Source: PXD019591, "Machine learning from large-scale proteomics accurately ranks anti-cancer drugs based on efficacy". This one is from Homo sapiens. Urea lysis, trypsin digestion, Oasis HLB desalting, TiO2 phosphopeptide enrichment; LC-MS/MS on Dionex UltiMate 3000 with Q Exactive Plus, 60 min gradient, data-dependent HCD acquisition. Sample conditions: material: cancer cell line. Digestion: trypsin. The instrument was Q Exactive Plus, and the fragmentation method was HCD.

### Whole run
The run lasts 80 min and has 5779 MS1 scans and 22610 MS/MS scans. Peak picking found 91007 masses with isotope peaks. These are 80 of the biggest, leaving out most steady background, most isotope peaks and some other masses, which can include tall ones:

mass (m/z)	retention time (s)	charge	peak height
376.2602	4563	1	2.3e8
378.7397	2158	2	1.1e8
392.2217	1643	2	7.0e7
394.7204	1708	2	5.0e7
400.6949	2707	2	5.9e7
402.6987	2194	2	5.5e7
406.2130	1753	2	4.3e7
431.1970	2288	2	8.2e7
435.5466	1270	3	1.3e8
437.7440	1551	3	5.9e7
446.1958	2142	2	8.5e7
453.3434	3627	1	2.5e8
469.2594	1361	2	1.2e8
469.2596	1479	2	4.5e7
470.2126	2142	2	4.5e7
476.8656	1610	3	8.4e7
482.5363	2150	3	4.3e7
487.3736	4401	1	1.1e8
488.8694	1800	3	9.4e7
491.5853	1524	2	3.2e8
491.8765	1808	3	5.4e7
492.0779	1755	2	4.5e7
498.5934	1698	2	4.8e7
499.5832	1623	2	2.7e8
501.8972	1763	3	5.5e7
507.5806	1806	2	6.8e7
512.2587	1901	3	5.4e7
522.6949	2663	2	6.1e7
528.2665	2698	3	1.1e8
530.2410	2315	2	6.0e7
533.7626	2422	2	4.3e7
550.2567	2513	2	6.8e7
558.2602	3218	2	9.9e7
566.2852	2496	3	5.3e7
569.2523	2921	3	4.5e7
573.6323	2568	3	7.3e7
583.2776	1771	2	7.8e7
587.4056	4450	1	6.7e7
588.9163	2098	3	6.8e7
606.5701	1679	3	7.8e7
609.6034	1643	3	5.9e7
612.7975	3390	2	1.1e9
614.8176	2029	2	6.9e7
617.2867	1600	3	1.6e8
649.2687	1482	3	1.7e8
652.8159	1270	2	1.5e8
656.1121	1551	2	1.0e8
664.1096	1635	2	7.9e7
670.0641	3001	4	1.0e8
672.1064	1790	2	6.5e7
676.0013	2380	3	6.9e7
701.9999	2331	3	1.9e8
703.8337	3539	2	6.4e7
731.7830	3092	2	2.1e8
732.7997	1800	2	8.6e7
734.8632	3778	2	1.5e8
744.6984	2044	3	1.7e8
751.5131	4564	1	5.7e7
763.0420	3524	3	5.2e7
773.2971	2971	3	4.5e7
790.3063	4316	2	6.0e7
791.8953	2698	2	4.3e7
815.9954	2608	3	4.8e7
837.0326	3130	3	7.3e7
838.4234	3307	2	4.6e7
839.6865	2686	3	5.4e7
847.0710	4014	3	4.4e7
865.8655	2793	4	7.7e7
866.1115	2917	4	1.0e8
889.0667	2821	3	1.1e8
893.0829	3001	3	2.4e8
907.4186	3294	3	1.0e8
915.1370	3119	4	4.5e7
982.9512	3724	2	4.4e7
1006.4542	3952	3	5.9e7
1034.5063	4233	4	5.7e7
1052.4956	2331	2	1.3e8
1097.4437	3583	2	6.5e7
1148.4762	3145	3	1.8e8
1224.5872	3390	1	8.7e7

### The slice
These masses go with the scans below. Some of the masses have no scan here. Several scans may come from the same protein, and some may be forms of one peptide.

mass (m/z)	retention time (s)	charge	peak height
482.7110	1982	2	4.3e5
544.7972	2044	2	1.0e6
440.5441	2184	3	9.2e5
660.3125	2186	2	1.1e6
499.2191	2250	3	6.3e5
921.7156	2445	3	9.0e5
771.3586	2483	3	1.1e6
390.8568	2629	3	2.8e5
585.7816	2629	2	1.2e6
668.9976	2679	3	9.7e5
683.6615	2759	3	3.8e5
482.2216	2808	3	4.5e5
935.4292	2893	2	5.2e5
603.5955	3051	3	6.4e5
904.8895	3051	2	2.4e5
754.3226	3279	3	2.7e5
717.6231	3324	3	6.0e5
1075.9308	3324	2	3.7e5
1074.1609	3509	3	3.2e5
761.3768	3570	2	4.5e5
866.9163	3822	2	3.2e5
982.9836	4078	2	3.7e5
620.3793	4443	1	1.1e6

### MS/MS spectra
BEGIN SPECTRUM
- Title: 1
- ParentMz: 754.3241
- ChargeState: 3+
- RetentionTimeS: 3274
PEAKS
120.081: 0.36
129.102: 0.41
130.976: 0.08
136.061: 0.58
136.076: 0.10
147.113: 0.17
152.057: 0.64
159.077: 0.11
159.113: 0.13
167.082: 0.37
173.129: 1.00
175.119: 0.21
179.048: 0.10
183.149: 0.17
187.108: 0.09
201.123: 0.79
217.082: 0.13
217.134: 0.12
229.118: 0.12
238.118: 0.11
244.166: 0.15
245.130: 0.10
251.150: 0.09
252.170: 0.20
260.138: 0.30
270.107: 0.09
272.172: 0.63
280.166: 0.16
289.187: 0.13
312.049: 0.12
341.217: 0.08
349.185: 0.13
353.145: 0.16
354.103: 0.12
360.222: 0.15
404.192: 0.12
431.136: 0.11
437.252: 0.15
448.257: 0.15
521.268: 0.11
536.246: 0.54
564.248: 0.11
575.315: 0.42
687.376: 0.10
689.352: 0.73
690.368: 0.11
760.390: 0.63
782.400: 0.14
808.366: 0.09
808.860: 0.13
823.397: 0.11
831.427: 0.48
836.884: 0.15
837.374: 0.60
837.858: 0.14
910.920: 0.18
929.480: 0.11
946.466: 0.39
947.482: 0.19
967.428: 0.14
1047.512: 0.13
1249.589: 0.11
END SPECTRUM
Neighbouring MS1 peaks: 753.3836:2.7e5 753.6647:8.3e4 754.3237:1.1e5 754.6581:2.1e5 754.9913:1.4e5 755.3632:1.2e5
Assigned peaks:
  129.102 y1-H2O
  147.113 y1
  159.113 a2
  187.108 b2
  201.123 y2-NH3
  289.187 y3
  354.103 b3
  360.222 y4
  536.246 a5
  564.248 b5
  575.315 y6
  689.352 y7
  760.390 y8
  831.427 y9
  946.466 y10
  1047.512 y11
  1249.589 y13
Candidate sequences:
1) VSS[Phospho]PLPS[Phospho]PSAMTDAANSQAAAK 0.60
2) VSSPLPS[Phospho]PS[Phospho]AMTDAANSQAAAK 0.15
3) VSS[Phospho]PLPSPS[Phospho]AMTDAANSQAAAK 0.10
These differ only in where the modification sits.
Source protein: Transcriptional repressor p66-beta (GATAD2B, Q8WXI9)

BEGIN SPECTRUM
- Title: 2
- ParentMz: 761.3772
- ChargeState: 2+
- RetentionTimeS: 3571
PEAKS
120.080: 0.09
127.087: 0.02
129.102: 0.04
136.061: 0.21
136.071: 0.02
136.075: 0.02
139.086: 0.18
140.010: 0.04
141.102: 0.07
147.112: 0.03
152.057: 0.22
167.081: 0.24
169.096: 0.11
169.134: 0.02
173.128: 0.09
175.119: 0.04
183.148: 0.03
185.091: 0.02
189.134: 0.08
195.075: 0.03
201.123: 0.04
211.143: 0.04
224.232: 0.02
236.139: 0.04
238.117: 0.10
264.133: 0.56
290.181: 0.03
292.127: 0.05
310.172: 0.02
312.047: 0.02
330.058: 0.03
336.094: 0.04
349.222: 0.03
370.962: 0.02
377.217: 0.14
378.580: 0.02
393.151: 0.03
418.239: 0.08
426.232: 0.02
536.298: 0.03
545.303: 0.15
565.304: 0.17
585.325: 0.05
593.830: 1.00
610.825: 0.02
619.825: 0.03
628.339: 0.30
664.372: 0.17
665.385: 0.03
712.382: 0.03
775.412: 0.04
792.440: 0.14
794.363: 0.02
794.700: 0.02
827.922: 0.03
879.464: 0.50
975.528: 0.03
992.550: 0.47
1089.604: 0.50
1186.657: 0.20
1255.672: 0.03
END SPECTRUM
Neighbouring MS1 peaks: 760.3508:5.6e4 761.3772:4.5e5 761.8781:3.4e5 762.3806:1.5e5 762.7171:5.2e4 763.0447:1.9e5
Assigned peaks: no ion series assigned
Candidate sequences: no reliable match

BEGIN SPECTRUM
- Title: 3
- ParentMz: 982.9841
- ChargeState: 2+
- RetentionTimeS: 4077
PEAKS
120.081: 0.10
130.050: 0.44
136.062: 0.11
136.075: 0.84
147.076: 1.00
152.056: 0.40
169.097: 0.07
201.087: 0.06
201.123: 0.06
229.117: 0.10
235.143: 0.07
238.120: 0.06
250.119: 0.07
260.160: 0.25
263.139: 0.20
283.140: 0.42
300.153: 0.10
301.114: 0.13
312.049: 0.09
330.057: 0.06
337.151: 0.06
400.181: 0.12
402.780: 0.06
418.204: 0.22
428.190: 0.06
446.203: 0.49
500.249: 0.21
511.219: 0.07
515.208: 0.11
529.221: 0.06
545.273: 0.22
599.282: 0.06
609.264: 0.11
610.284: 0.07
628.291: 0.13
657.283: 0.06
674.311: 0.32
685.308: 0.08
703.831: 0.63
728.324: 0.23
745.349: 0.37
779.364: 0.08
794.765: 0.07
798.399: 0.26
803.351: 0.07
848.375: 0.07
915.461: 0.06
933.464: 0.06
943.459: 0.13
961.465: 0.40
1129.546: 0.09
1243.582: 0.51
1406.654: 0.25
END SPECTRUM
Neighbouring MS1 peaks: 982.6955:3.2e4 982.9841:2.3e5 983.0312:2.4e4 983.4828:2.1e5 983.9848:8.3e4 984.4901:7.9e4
Assigned peaks:
  130.050 y1-NH3
  136.075 imm Y
  147.076 y1
  169.097 int. PA
  201.087 int. EA
  201.123 a2
  229.117 b2
  235.143 int. YV-CO
  260.160 y2
  263.139 int. YV
  283.140 int. PAN
  300.153 int. VEA
  301.114 int. NGQ[Deamidated]
  400.181 b4
  446.203 int. YPAN
  511.219 b5-H2O
  529.221 b5
  545.273 int. PANYV
  610.284 b6-H2O
  628.291 b6
  674.311 int. PANYVE
  685.308 b7
  798.399 b8
  933.464 a9
  943.459 b9-H2O
  961.465 b9
  1129.546 b11
  1243.582 b12
  1406.654 b13
Candidate sequences:
1) LDNGQ[Deamidated]VGLYPANYVEAIQ 0.55
2) LDN[Deamidated]GQVGLYPANYVEAIQ 0.40
These differ only in where the modification sits.
Source protein: Protein kinase C and casein kinase substrate in neurons protein 2 (PACSIN2, Q9UNF0)

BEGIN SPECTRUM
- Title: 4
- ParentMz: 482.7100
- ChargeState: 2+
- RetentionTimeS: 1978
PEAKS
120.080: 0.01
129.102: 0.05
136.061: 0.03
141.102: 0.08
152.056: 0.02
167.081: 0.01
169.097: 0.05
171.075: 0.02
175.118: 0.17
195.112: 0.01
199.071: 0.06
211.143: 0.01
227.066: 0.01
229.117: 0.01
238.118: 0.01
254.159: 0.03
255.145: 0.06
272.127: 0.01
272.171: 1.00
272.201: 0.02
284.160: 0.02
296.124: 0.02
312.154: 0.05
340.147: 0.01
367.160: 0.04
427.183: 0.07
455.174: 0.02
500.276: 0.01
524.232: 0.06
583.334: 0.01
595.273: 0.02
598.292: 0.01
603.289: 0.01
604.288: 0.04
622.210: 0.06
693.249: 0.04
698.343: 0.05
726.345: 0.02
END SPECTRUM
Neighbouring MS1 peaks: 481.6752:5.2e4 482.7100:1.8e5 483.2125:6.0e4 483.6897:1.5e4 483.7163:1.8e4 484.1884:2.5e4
Assigned peaks:
  141.102 a2
  169.097 b2
  175.118 y1
  229.117 int. ID
  238.118 b3-H3PO4
  254.159 y2-H2O
  255.145 y2-NH3
  272.171 y2
  367.160 b4-H3PO4
  500.276 y4
  595.273 b6-H3PO4
  622.210 int. PS[Phospho]EID
  693.249 b6
  698.343 y6-H3PO4
Candidate sequences:
1) APS[Phospho]EIDPR 0.85
Source protein: Tetratricopeptide repeat protein 4 (TTC4, O95801)

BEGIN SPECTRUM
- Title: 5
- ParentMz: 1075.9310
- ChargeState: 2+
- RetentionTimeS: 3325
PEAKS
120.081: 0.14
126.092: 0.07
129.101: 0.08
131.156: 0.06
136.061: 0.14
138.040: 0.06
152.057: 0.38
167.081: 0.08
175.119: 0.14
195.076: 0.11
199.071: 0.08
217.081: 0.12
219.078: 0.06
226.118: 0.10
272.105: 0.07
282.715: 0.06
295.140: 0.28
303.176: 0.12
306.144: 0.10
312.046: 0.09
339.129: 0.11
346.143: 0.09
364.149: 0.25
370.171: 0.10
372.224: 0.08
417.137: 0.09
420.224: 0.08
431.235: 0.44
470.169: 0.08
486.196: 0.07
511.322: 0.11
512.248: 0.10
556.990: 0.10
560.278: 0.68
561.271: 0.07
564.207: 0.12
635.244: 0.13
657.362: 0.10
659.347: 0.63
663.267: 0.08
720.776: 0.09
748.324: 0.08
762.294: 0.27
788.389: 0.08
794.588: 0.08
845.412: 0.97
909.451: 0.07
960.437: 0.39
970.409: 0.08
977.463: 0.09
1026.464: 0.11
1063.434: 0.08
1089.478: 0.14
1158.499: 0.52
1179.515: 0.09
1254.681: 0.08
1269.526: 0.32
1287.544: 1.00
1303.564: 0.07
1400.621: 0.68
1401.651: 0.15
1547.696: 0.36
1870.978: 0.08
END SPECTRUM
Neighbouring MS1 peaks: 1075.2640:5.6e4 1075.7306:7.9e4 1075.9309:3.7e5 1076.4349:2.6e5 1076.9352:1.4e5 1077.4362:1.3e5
Assigned peaks:
  120.081 imm F
  175.119 y1
  199.071 int. SE-H2O
  217.081 int. SE
  219.078 int. SM
  272.105 b3-H2O
  303.176 y2
  364.149 int. SEF
  431.235 y3
  560.278 y4
  635.244 b6-H2O
  659.347 y5
  788.389 y6
  845.412 y7
  960.437 y8
  1089.478 y9
  1158.499 y10-H3PO4
  1287.544 y11-H3PO4
  1400.621 y12-H3PO4
  1547.696 y13-H3PO4
Candidate sequences:
1) ASMSEFLES[Phospho]EDGEVEQQR 0.99
Source protein: Polycomb protein SUZ12 (SUZ12, Q15022)

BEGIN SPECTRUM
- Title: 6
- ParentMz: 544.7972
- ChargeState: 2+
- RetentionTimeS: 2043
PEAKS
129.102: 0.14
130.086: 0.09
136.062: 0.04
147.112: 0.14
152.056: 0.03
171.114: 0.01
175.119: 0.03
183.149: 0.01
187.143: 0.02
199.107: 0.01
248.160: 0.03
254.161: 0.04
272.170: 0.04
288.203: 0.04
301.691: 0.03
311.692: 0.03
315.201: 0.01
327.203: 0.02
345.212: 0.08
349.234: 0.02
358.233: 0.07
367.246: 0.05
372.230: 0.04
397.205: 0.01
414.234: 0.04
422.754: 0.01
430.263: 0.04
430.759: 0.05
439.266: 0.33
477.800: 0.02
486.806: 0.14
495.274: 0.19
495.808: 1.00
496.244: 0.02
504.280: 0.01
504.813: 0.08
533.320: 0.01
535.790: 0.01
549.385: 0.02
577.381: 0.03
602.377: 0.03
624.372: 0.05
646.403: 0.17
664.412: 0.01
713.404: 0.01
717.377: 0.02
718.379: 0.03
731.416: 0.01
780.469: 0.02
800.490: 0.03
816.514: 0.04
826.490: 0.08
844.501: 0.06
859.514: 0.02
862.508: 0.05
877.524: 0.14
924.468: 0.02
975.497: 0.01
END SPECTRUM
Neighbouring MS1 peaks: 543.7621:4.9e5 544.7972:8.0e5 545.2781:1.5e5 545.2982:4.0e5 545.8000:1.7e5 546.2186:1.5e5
Assigned peaks:
  129.102 y1-H2O
  130.086 y1-NH3
  147.112 y1
  171.114 int. PT-CO
  183.149 a2
  199.107 int. PT
  248.160 y2
  254.161 int. PR
  327.203 y3-H2O
  345.212 y3
  349.234 b3-H2O
  367.246 b3
  372.230 b7-H3PO4++
  414.234 y4-H3PO4
  422.754 b8-H3PO4++
  439.266 y8-H3PO4++
  495.808 prec-H3PO4++
  535.790 prec-H2O++
  549.385 a5
  577.381 b5
  624.372 y6-H3PO4
  646.403 b6-H3PO4
  780.469 y7-H3PO4
  844.501 b8-H3PO4
  877.524 y8-H3PO4
  924.468 b8-H2O
  975.497 y8
Candidate sequences:
1) IPRPLS[Phospho]PTK 0.65
2) LPRPLS[Phospho]PTK 0.35
The I/L forms fit the peaks equally well.
Source protein: Apoptosis-stimulating of p53 protein 2 (TP53BP2, Q13625) (or a close relative)

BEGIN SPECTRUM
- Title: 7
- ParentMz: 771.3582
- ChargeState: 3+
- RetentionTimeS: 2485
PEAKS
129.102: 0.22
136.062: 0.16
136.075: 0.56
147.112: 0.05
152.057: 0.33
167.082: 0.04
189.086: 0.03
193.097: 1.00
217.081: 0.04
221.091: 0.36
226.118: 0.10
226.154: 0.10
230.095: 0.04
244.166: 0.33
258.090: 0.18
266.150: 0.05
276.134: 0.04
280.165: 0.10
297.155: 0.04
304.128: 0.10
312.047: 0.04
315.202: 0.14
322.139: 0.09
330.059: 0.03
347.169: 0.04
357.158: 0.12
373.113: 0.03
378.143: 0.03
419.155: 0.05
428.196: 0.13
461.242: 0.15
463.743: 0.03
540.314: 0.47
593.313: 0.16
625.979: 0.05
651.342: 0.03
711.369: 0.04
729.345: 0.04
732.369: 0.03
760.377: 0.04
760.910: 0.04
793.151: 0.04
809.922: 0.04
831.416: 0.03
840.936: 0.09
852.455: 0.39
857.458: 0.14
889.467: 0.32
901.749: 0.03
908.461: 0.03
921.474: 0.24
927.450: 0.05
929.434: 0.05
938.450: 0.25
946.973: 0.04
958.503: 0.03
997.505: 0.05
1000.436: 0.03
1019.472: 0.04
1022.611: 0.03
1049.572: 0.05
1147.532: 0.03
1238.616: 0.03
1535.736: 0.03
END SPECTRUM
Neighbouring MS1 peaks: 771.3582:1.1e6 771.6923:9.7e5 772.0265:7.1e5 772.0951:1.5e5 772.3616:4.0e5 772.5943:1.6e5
Assigned peaks:
  129.102 y1-H2O
  136.075 imm Y
  147.112 y1
  189.086 int. TS
  193.097 a2
  217.081 int. TD
  221.091 b2
  226.118 int. QP
  226.154 y2-H2O
  230.095 int. PC[Carbamidomethyl]-CO
  244.166 y2
  258.090 int. PC[Carbamidomethyl]
  297.155 int. PQA
  304.128 b3-H2O
  315.202 y3
  322.139 b3
  357.158 int. PC[Carbamidomethyl]V
  419.155 b4-H2O
  428.196 int. PC[Carbamidomethyl]VA
  461.242 y9-H3PO4++
  540.314 y5
  651.342 y6-NH3
  760.377 y14++
  840.936 y16-H3PO4++
  852.455 y8
  889.467 y17-H3PO4++
  921.474 y9-H3PO4
  938.450 y17++
  946.973 y18-H3PO4++
  997.505 y19-H3PO4++
  1049.572 y10-H3PO4
Candidate sequences:
1) GYTDPC[Carbamidomethyl]VATSLKS[Phospho]PSQPQAPK 0.99
Source protein: Hematopoietic SH2 domain-containing protein (HSH2D, Q96JZ2)

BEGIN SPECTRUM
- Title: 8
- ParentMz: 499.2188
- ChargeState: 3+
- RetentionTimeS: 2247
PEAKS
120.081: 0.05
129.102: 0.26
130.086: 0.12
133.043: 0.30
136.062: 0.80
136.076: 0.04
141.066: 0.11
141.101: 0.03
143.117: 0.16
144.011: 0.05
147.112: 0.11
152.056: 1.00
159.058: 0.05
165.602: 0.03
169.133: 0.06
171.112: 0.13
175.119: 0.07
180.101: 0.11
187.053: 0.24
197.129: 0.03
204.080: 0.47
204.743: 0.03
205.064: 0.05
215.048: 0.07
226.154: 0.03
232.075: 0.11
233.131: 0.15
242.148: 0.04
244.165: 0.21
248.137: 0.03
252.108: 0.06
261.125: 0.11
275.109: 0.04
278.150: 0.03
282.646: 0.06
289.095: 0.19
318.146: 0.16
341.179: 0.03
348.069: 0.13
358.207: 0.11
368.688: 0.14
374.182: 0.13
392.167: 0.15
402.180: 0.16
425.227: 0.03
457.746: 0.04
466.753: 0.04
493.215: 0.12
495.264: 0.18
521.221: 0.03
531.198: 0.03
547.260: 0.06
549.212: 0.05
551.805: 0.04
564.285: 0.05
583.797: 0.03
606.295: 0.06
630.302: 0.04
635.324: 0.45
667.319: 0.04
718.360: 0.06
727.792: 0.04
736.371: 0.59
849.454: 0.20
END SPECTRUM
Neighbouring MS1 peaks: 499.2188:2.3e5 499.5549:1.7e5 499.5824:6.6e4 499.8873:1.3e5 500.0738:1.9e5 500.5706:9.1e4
Assigned peaks:
  129.102 y1-H2O
  130.086 y1-NH3
  133.043 a1
  143.117 int. GI-CO
  147.112 y1
  171.112 int. GI
  204.080 a2
  226.154 y2-H2O
  232.075 b2
  233.131 int. IM[Oxidation]-CO
  242.148 int. AGI
  244.165 y2
  248.137 y4++
  252.108 int. HN
  261.125 int. IM[Oxidation]
  282.646 y5-H3PO4++
  289.095 b3
  318.146 int. GIM[Oxidation]
  341.179 y3-NH3
  358.207 y3
  368.688 y7-H3PO4++
  374.182 a4
  402.180 b4
  425.227 y8-H3PO4++
  493.215 prec-H2O+++
  495.264 y4
  521.221 a5
  531.198 b5-H2O
  549.212 b5
  564.285 y5-H3PO4
  583.797 y11-H3PO4++
  635.324 y6-H3PO4
  736.371 y7-H3PO4
  849.454 y8-H3PO4
Candidate sequences:
1) C[Carbamidomethyl]AGIM[Oxidation]ITAS[Phospho]HNPK 0.99
Source protein: Phosphopentomutase (PGM2, Q96G03)

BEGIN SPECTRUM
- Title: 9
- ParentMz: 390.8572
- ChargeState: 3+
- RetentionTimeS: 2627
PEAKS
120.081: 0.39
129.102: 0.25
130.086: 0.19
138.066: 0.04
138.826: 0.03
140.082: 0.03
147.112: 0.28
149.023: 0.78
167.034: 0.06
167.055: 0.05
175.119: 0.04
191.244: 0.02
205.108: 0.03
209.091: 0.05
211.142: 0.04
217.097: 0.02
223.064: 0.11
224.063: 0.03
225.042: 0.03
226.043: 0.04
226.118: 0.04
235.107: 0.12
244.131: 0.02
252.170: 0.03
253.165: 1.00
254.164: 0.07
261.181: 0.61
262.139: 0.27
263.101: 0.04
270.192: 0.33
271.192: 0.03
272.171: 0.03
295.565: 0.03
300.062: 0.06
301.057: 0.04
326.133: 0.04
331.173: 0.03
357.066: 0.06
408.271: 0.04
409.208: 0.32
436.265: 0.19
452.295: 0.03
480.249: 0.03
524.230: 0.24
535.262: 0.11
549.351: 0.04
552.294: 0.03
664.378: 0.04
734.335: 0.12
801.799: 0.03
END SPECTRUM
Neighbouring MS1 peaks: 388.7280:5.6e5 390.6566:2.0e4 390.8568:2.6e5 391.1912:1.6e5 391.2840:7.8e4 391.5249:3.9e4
Assigned peaks:
  120.081 imm F
  129.102 y1-H2O
  130.086 y1-NH3
  147.112 y1
  175.119 b3-H2O++
  205.108 y3++
  235.107 int. DF-CO
  244.131 y2-H2O
  253.165 b2-NH3
  262.139 y2
  263.101 int. DF
  270.192 b2
  409.208 y3
  436.265 b4-H3PO4
  480.249 y8-H3PO4++
  524.230 y4
  549.351 b5-H3PO4
  664.378 b6-H3PO4
Candidate sequences:
1) LRPS[Phospho]LDFDK 0.99
Source protein: Protein FAM53C (FAM53C, Q9NYF3)

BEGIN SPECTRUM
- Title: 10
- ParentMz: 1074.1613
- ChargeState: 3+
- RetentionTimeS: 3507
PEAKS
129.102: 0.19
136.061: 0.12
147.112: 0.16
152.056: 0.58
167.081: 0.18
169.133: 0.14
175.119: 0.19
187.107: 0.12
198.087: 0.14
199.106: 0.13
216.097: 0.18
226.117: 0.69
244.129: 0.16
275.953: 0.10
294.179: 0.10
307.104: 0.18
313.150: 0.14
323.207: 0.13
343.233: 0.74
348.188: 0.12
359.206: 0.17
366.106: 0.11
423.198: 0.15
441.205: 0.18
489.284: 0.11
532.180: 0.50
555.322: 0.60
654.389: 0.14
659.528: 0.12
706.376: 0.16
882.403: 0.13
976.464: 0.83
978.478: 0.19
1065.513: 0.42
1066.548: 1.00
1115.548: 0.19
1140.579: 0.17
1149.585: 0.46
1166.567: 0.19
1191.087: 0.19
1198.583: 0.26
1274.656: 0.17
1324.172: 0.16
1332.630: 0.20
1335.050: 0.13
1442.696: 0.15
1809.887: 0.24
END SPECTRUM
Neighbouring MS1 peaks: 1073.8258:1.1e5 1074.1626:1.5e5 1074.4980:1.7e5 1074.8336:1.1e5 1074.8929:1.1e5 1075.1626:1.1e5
Assigned peaks:
  129.102 y1-H2O
  147.112 y1
  187.107 int. SV
  198.087 int. SQ-H2O
  199.106 int. PT
  216.097 int. SQ
  226.117 b3-H2O
  244.129 b3
  313.150 b4-H2O
  323.207 int. PPK
  343.233 y3
  366.106 int. PST[Phospho]
  441.205 b5-H2O
  706.376 y6
  978.478 y9
  1065.513 y10
  1066.548 y20++
  1149.585 y22-H3PO4++
  1166.567 y11
  1198.583 y22++
  1809.887 y17
Candidate sequences:
1) GSVSQPST[Phospho]PS[Phospho]PPKPTGIFQTSANSSFEPVK isolated at M+1 0.55
2) GSVS[Phospho]QPSTPS[Phospho]PPKPTGIFQTSANSSFEPVK isolated at M+1 0.20
3) GS[Phospho]VSQPSTPS[Phospho]PPKPTGIFQTSANSSFEPVK isolated at M+1 0.05
These differ only in where the modification sits.
Source protein: Protein transport protein Sec16A (SEC16A, O15027)

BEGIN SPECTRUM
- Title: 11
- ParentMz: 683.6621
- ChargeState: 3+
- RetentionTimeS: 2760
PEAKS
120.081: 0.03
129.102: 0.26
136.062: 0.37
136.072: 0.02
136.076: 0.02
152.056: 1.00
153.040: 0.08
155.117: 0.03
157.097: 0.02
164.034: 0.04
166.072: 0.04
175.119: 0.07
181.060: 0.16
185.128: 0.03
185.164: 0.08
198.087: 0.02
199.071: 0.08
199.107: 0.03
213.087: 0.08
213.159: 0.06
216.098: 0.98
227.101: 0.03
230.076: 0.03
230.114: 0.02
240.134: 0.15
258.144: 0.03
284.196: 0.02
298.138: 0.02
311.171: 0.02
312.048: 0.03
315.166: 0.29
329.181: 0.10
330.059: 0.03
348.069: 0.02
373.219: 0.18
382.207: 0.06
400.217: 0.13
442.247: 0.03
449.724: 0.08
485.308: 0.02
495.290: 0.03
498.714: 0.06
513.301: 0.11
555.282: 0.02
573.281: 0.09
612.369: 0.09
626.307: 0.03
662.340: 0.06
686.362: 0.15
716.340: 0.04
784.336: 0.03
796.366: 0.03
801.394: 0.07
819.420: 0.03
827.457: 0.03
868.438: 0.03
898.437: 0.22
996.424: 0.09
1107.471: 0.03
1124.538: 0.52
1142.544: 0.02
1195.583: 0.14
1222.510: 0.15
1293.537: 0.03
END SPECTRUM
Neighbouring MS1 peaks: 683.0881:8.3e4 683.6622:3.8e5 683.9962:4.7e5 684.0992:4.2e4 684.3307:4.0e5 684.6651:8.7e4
Assigned peaks:
  175.119 y1
  185.128 int. IA
  185.164 int. VI-CO
  198.087 b2-H2O
  199.071 b2-NH3
  199.107 int. PT
  213.087 int. PD
  213.159 int. VI
  216.098 b2
  227.101 int. PE
  240.134 int. EK-H2O
  258.144 int. EK
  284.196 int. VIA
  298.138 b3-NH3
  311.171 int. AEK-H2O
  315.166 b3
  329.181 int. AEK
  373.219 y3
  400.217 int. AEKA
  442.247 y4-H3PO4
  449.724 y8-H3PO4++
  498.714 y8++
  573.281 y5-H3PO4
  662.340 y12-H3PO4++
  686.362 y6-H3PO4
  784.336 y6
  801.394 y7-H3PO4
  827.457 b8
  898.437 y8-H3PO4
  996.424 y8
  1124.538 y10-H3PO4
  1195.583 y11-H3PO4
  1222.510 y10
  1293.537 y11
Candidate sequences:
1) SQVIAEKAPEPDLMS[Phospho]PTR 0.99
Source protein: Dedicator of cytokinesis protein 5 (DOCK5, Q9H7D0)

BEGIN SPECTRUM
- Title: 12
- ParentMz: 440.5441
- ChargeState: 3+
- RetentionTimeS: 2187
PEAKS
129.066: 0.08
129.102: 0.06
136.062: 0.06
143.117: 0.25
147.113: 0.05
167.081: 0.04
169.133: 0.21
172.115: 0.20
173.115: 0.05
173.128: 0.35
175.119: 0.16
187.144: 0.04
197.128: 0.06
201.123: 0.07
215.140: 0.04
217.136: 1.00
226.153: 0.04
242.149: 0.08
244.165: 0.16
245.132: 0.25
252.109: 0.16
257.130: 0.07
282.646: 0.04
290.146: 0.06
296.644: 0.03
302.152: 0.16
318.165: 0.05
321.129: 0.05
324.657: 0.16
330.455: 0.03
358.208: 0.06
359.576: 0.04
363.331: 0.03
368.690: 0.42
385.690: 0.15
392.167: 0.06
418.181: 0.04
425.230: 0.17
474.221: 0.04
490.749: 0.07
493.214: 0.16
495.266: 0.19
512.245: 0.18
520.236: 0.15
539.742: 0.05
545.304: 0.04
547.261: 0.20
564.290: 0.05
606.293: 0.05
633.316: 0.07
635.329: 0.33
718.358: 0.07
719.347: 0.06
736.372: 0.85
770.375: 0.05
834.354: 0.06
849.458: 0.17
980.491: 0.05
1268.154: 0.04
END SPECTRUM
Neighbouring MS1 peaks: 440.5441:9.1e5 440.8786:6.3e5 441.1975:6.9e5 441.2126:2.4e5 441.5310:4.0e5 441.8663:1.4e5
Compared with scan 8, the neutral mass is about 176.02 Da lighter. Shared peaks include scan 8's y1, y2, y3 and y4.
Assigned peaks:
  129.066 b2
  129.102 y1-H2O
  147.113 y1
  226.153 y2-H2O
  242.149 b3
  244.165 y2
  282.646 y5-H3PO4++
  302.152 int. GIM
  318.165 y6-H3PO4++
  358.208 y3
  368.690 y7-H3PO4++
  425.230 y8-H3PO4++
  474.221 y8++
  490.749 y9-H3PO4++
  495.266 y4
  539.742 y9++
  564.290 y5-H3PO4
  635.329 y6-H3PO4
  736.372 y7-H3PO4
  834.354 y7
  849.458 y8-H3PO4
  980.491 y9-H3PO4
Candidate sequences:
1) AGIMITAS[Phospho]HNPK 0.99
Source protein: Phosphopentomutase (PGM2, Q96G03)

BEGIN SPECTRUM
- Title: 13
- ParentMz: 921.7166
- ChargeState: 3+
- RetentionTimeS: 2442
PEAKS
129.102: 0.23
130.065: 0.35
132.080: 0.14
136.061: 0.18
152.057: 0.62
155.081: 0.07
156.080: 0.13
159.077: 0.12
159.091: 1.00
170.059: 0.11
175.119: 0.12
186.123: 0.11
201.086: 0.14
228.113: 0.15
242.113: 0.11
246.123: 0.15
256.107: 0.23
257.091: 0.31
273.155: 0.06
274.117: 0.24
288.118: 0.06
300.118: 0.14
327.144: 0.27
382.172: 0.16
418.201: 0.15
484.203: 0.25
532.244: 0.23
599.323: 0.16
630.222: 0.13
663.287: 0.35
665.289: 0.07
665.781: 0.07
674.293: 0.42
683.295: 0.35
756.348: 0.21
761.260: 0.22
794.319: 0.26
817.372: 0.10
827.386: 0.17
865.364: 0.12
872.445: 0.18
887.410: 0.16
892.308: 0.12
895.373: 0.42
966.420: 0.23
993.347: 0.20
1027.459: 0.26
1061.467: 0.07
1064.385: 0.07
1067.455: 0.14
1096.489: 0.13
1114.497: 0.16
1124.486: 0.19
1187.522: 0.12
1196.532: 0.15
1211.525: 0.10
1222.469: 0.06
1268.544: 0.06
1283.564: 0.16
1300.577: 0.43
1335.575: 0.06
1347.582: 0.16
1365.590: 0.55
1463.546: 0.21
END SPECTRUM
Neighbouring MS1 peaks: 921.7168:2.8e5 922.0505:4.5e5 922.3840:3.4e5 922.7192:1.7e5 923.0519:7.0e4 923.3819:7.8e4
Assigned peaks:
  155.081 int. PG
  159.077 int. SA
  159.091 imm W
  175.119 y1
  186.123 int. GK
  201.086 int. AE
  242.113 int. PGS
  246.123 a2
  256.107 b2-H2O
  273.155 int. SGK
  274.117 b2
  288.118 int. SAE
  300.118 int. PSD
  327.144 b3-H2O
  418.201 y4-H3PO4
  484.203 int. PSPSD
  532.244 y5-H3PO4
  630.222 y5
  663.287 y6-H3PO4
  683.295 y14-H3PO4++
  761.260 y6
  794.319 y7-H3PO4
  817.372 b8
  892.308 y7
  895.373 y8-H3PO4
  966.420 y9-H3PO4
  993.347 y8
  1064.385 y9
  1067.455 b22++
  1096.489 y23-H3PO4++
  1124.486 b23++
  1196.532 y25-H3PO4++
  1211.525 y12-H3PO4
  1222.469 y11
  1268.544 y13-H3PO4
  1283.564 b13-NH3
  1300.577 b13
  1365.590 y14-H3PO4
  1463.546 y14
Candidate sequences:
1) WSAEASGKPSPSDPGSGTATMMNSS[Phospho]SR 0.50
2) WSAEASGKPSPSDPGSGTATMMNS[Phospho]SSR 0.30
3) WSAEASGKPSPSDPGSGTATMMNSSS[Phospho]R 0.20
These differ only in where the modification sits.
Source protein: Transport and Golgi organization protein 1 homolog (MIA3, Q5JRA6)

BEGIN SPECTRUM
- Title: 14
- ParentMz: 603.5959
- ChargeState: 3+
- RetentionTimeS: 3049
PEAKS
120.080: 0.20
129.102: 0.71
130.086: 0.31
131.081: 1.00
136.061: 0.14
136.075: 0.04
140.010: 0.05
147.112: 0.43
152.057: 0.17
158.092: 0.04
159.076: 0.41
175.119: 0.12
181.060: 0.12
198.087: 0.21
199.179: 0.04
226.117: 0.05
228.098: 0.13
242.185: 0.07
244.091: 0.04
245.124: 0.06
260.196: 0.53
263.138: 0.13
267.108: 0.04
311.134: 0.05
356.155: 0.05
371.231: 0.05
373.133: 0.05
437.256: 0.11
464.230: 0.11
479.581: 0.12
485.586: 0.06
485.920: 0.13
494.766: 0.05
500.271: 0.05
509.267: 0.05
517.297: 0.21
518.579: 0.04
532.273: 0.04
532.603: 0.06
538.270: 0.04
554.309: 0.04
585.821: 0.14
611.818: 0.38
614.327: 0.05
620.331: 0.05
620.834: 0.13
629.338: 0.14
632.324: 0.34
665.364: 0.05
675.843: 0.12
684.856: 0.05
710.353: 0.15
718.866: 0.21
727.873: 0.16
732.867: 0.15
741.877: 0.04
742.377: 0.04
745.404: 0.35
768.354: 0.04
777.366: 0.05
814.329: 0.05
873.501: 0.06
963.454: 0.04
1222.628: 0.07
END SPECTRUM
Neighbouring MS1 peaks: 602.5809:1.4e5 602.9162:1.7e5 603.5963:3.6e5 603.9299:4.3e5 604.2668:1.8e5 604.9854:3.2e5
Assigned peaks:
  129.102 y1-H2O
  130.086 y1-NH3
  131.081 a2
  147.112 y1
  159.076 b2
  228.098 b3-H3PO4
  242.185 y2-H2O
  244.091 int. DQ
  260.196 y2
  356.155 b4-H3PO4
  371.231 y3-H2O
  373.133 int. DQE
  437.256 y7++
  494.766 y8++
  500.271 y4-NH3
  517.297 y4
  585.821 y10-H3PO4++
  629.338 y11-H3PO4++
  632.324 y5
  745.404 y6
  873.501 y7
Candidate sequences:
1) SAS[Phospho]QSS[Phospho]LDKLDQELK 0.85
2) S[Phospho]ASQSS[Phospho]LDKLDQELK 0.05
These differ only in where the modification sits.
Source protein: C-Jun-amino-terminal kinase-interacting protein 4 (SPAG9, O60271)

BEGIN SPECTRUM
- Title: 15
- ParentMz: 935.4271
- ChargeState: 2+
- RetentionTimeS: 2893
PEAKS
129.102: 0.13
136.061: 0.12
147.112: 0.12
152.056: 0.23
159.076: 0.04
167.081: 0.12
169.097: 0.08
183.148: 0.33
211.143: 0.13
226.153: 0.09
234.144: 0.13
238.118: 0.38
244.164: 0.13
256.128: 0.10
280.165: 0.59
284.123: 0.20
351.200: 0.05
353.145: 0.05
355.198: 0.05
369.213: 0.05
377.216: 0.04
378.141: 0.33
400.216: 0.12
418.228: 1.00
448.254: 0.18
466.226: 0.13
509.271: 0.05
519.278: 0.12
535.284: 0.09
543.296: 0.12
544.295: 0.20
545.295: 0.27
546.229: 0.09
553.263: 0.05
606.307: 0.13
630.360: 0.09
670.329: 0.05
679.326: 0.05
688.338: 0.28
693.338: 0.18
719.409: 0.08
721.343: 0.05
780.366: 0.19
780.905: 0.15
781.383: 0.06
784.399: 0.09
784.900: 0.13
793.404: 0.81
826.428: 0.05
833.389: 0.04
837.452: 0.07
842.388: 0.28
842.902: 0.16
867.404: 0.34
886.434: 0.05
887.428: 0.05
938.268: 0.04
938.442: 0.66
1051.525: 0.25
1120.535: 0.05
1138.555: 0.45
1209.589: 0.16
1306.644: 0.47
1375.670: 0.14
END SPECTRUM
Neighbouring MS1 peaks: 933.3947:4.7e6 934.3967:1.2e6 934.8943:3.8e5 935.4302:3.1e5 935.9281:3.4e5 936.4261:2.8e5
Assigned peaks:
  129.102 y1-H2O
  147.112 y1
  159.076 a2
  169.097 int. AP
  183.148 int. PI-CO
  211.143 int. PI
  234.144 y2
  256.128 a3
  284.123 b3
  369.213 int. PASI
  378.141 int. PIS[Phospho]
  400.216 y4-H2O
  418.228 y4
  466.226 b5-H3PO4
  519.278 y5
  546.229 int. PIS[Phospho]PA
  606.307 y6
  688.338 y15-H3PO4++
  693.338 y7
  721.343 b8-H3PO4
  780.366 y8
  793.404 y17-H3PO4++
  833.389 y17-H2O++
  842.388 y17++
  867.404 y9
  886.434 prec-H3PO4++
  938.442 y10
  1051.525 y11
  1120.535 y12-H2O
  1138.555 y12
  1209.589 y13
  1306.644 y14
  1375.670 y15-H3PO4
Candidate sequences:
1) DAPIS[Phospho]PASIASSSSTPSSK 0.99
Source protein: Transducin-like enhancer protein 4 (TLE4, Q04727)

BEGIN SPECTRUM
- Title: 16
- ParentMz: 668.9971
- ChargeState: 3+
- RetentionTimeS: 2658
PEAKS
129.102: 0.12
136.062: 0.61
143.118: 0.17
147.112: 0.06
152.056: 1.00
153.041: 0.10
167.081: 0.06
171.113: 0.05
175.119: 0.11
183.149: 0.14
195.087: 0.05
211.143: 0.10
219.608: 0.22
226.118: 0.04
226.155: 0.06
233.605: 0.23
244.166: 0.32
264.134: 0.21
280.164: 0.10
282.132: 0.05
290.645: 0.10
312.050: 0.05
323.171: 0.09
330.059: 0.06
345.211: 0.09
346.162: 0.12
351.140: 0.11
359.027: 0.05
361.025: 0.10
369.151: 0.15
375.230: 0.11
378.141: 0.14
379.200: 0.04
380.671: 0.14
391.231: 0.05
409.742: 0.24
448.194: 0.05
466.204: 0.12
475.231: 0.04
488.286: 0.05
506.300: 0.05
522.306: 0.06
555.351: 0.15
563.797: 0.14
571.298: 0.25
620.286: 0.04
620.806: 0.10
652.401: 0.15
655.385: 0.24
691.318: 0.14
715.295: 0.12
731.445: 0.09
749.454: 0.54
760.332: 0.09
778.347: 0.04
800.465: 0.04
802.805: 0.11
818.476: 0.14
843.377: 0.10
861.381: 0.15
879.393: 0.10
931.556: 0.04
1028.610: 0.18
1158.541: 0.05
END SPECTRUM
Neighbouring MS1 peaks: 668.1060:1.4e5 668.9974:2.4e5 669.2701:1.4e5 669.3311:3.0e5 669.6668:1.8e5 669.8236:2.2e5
Assigned peaks:
  129.102 y1-H2O
  147.112 y1
  183.149 int. PL-CO
  195.087 b2
  211.143 int. PL
  226.118 int. PQ
  226.155 y2-H2O
  233.605 b5++
  244.166 y2
  282.132 b6++
  323.171 int. PPQ
  345.211 y3
  346.162 b7++
  351.140 b4-H2O
  369.151 b4
  375.230 y7++
  378.141 int. PLS[Phospho]
  380.671 b8-H2O++
  409.742 y8-H3PO4++
  448.194 b5-H2O
  466.204 b5
  506.300 int. PPPLT
  555.351 y5
  563.797 y10++
  652.401 y6
  691.318 b7
  731.445 y7-H2O
  749.454 y7
  760.332 b8-H2O
  778.347 b8
  818.476 y8-H3PO4
  861.381 b9-H2O
  879.393 b9
  931.556 y9-H3PO4
  1028.610 y10-H3PO4
Candidate sequences:
1) HGSSPPQSTPLS[Phospho]PPPLTPK 0.99
Source protein: Dedicator of cytokinesis protein 5 (DOCK5, Q9H7D0)

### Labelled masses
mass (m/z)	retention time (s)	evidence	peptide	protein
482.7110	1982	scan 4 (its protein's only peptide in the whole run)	APS[Phospho]EIDPR	TTC4 (rests on one peptide)
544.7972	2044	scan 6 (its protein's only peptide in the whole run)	IPRPLS[Phospho]PTK (I or L uncertain)	TP53BP2 (or a close relative) (rests on one peptide)
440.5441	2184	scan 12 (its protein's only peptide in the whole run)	AGIMITAS[Phospho]HNPK	PGM2 (rests on one peptide)
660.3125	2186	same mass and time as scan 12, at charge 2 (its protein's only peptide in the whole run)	AGIMITAS[Phospho]HNPK	PGM2 (rests on one peptide)
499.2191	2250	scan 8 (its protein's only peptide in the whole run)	C[Carbamidomethyl]AGIM[Oxidation]ITAS[Phospho]HNPK	PGM2 (rests on one peptide)
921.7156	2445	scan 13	WSAEASGKPSPSDPGSGTATMMNSS[Phospho]SR (site uncertain)	MIA3
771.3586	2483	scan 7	GYTDPC[Carbamidomethyl]VATSLKS[Phospho]PSQPQAPK	HSH2D
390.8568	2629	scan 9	LRPS[Phospho]LDFDK	FAM53C
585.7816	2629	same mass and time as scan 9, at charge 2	LRPS[Phospho]LDFDK	FAM53C
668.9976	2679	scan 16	HGSSPPQSTPLS[Phospho]PPPLTPK	DOCK5
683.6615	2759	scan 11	SQVIAEKAPEPDLMS[Phospho]PTR	DOCK5
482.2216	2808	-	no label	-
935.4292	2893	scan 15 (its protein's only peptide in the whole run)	DAPIS[Phospho]PASIASSSSTPSSK	TLE4 (rests on one peptide)
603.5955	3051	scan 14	SAS[Phospho]QSS[Phospho]LDKLDQELK (site uncertain)	SPAG9
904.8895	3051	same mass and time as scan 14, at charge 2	SAS[Phospho]QSS[Phospho]LDKLDQELK (site uncertain)	SPAG9
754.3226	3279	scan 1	VSS[Phospho]PLPS[Phospho]PSAMTDAANSQAAAK (site uncertain)	GATAD2B
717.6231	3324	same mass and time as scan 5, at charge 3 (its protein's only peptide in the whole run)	ASMSEFLES[Phospho]EDGEVEQQR	SUZ12 (rests on one peptide)
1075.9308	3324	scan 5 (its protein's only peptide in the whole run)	ASMSEFLES[Phospho]EDGEVEQQR	SUZ12 (rests on one peptide)
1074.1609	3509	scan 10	GSVSQPST[Phospho]PS[Phospho]PPKPTGIFQTSANSSFEPVK isolated at M+1 (site uncertain)	SEC16A
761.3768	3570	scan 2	no label	-
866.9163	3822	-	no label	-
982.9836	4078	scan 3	LDNGQ[Deamidated]VGLYPANYVEAIQ (site uncertain)	PACSIN2
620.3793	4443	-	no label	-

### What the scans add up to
- Scans 8 and 12: 2 peptides of Phosphopentomutase (PGM2, Q96G03). These scans cover residues 157-169 of its 612 residues.
- Scans 11 and 16: 2 peptides of Dedicator of cytokinesis protein 5 (DOCK5, Q9H7D0). These scans cover residues 1742-1759 and 1778-1796 of its 1870 residues.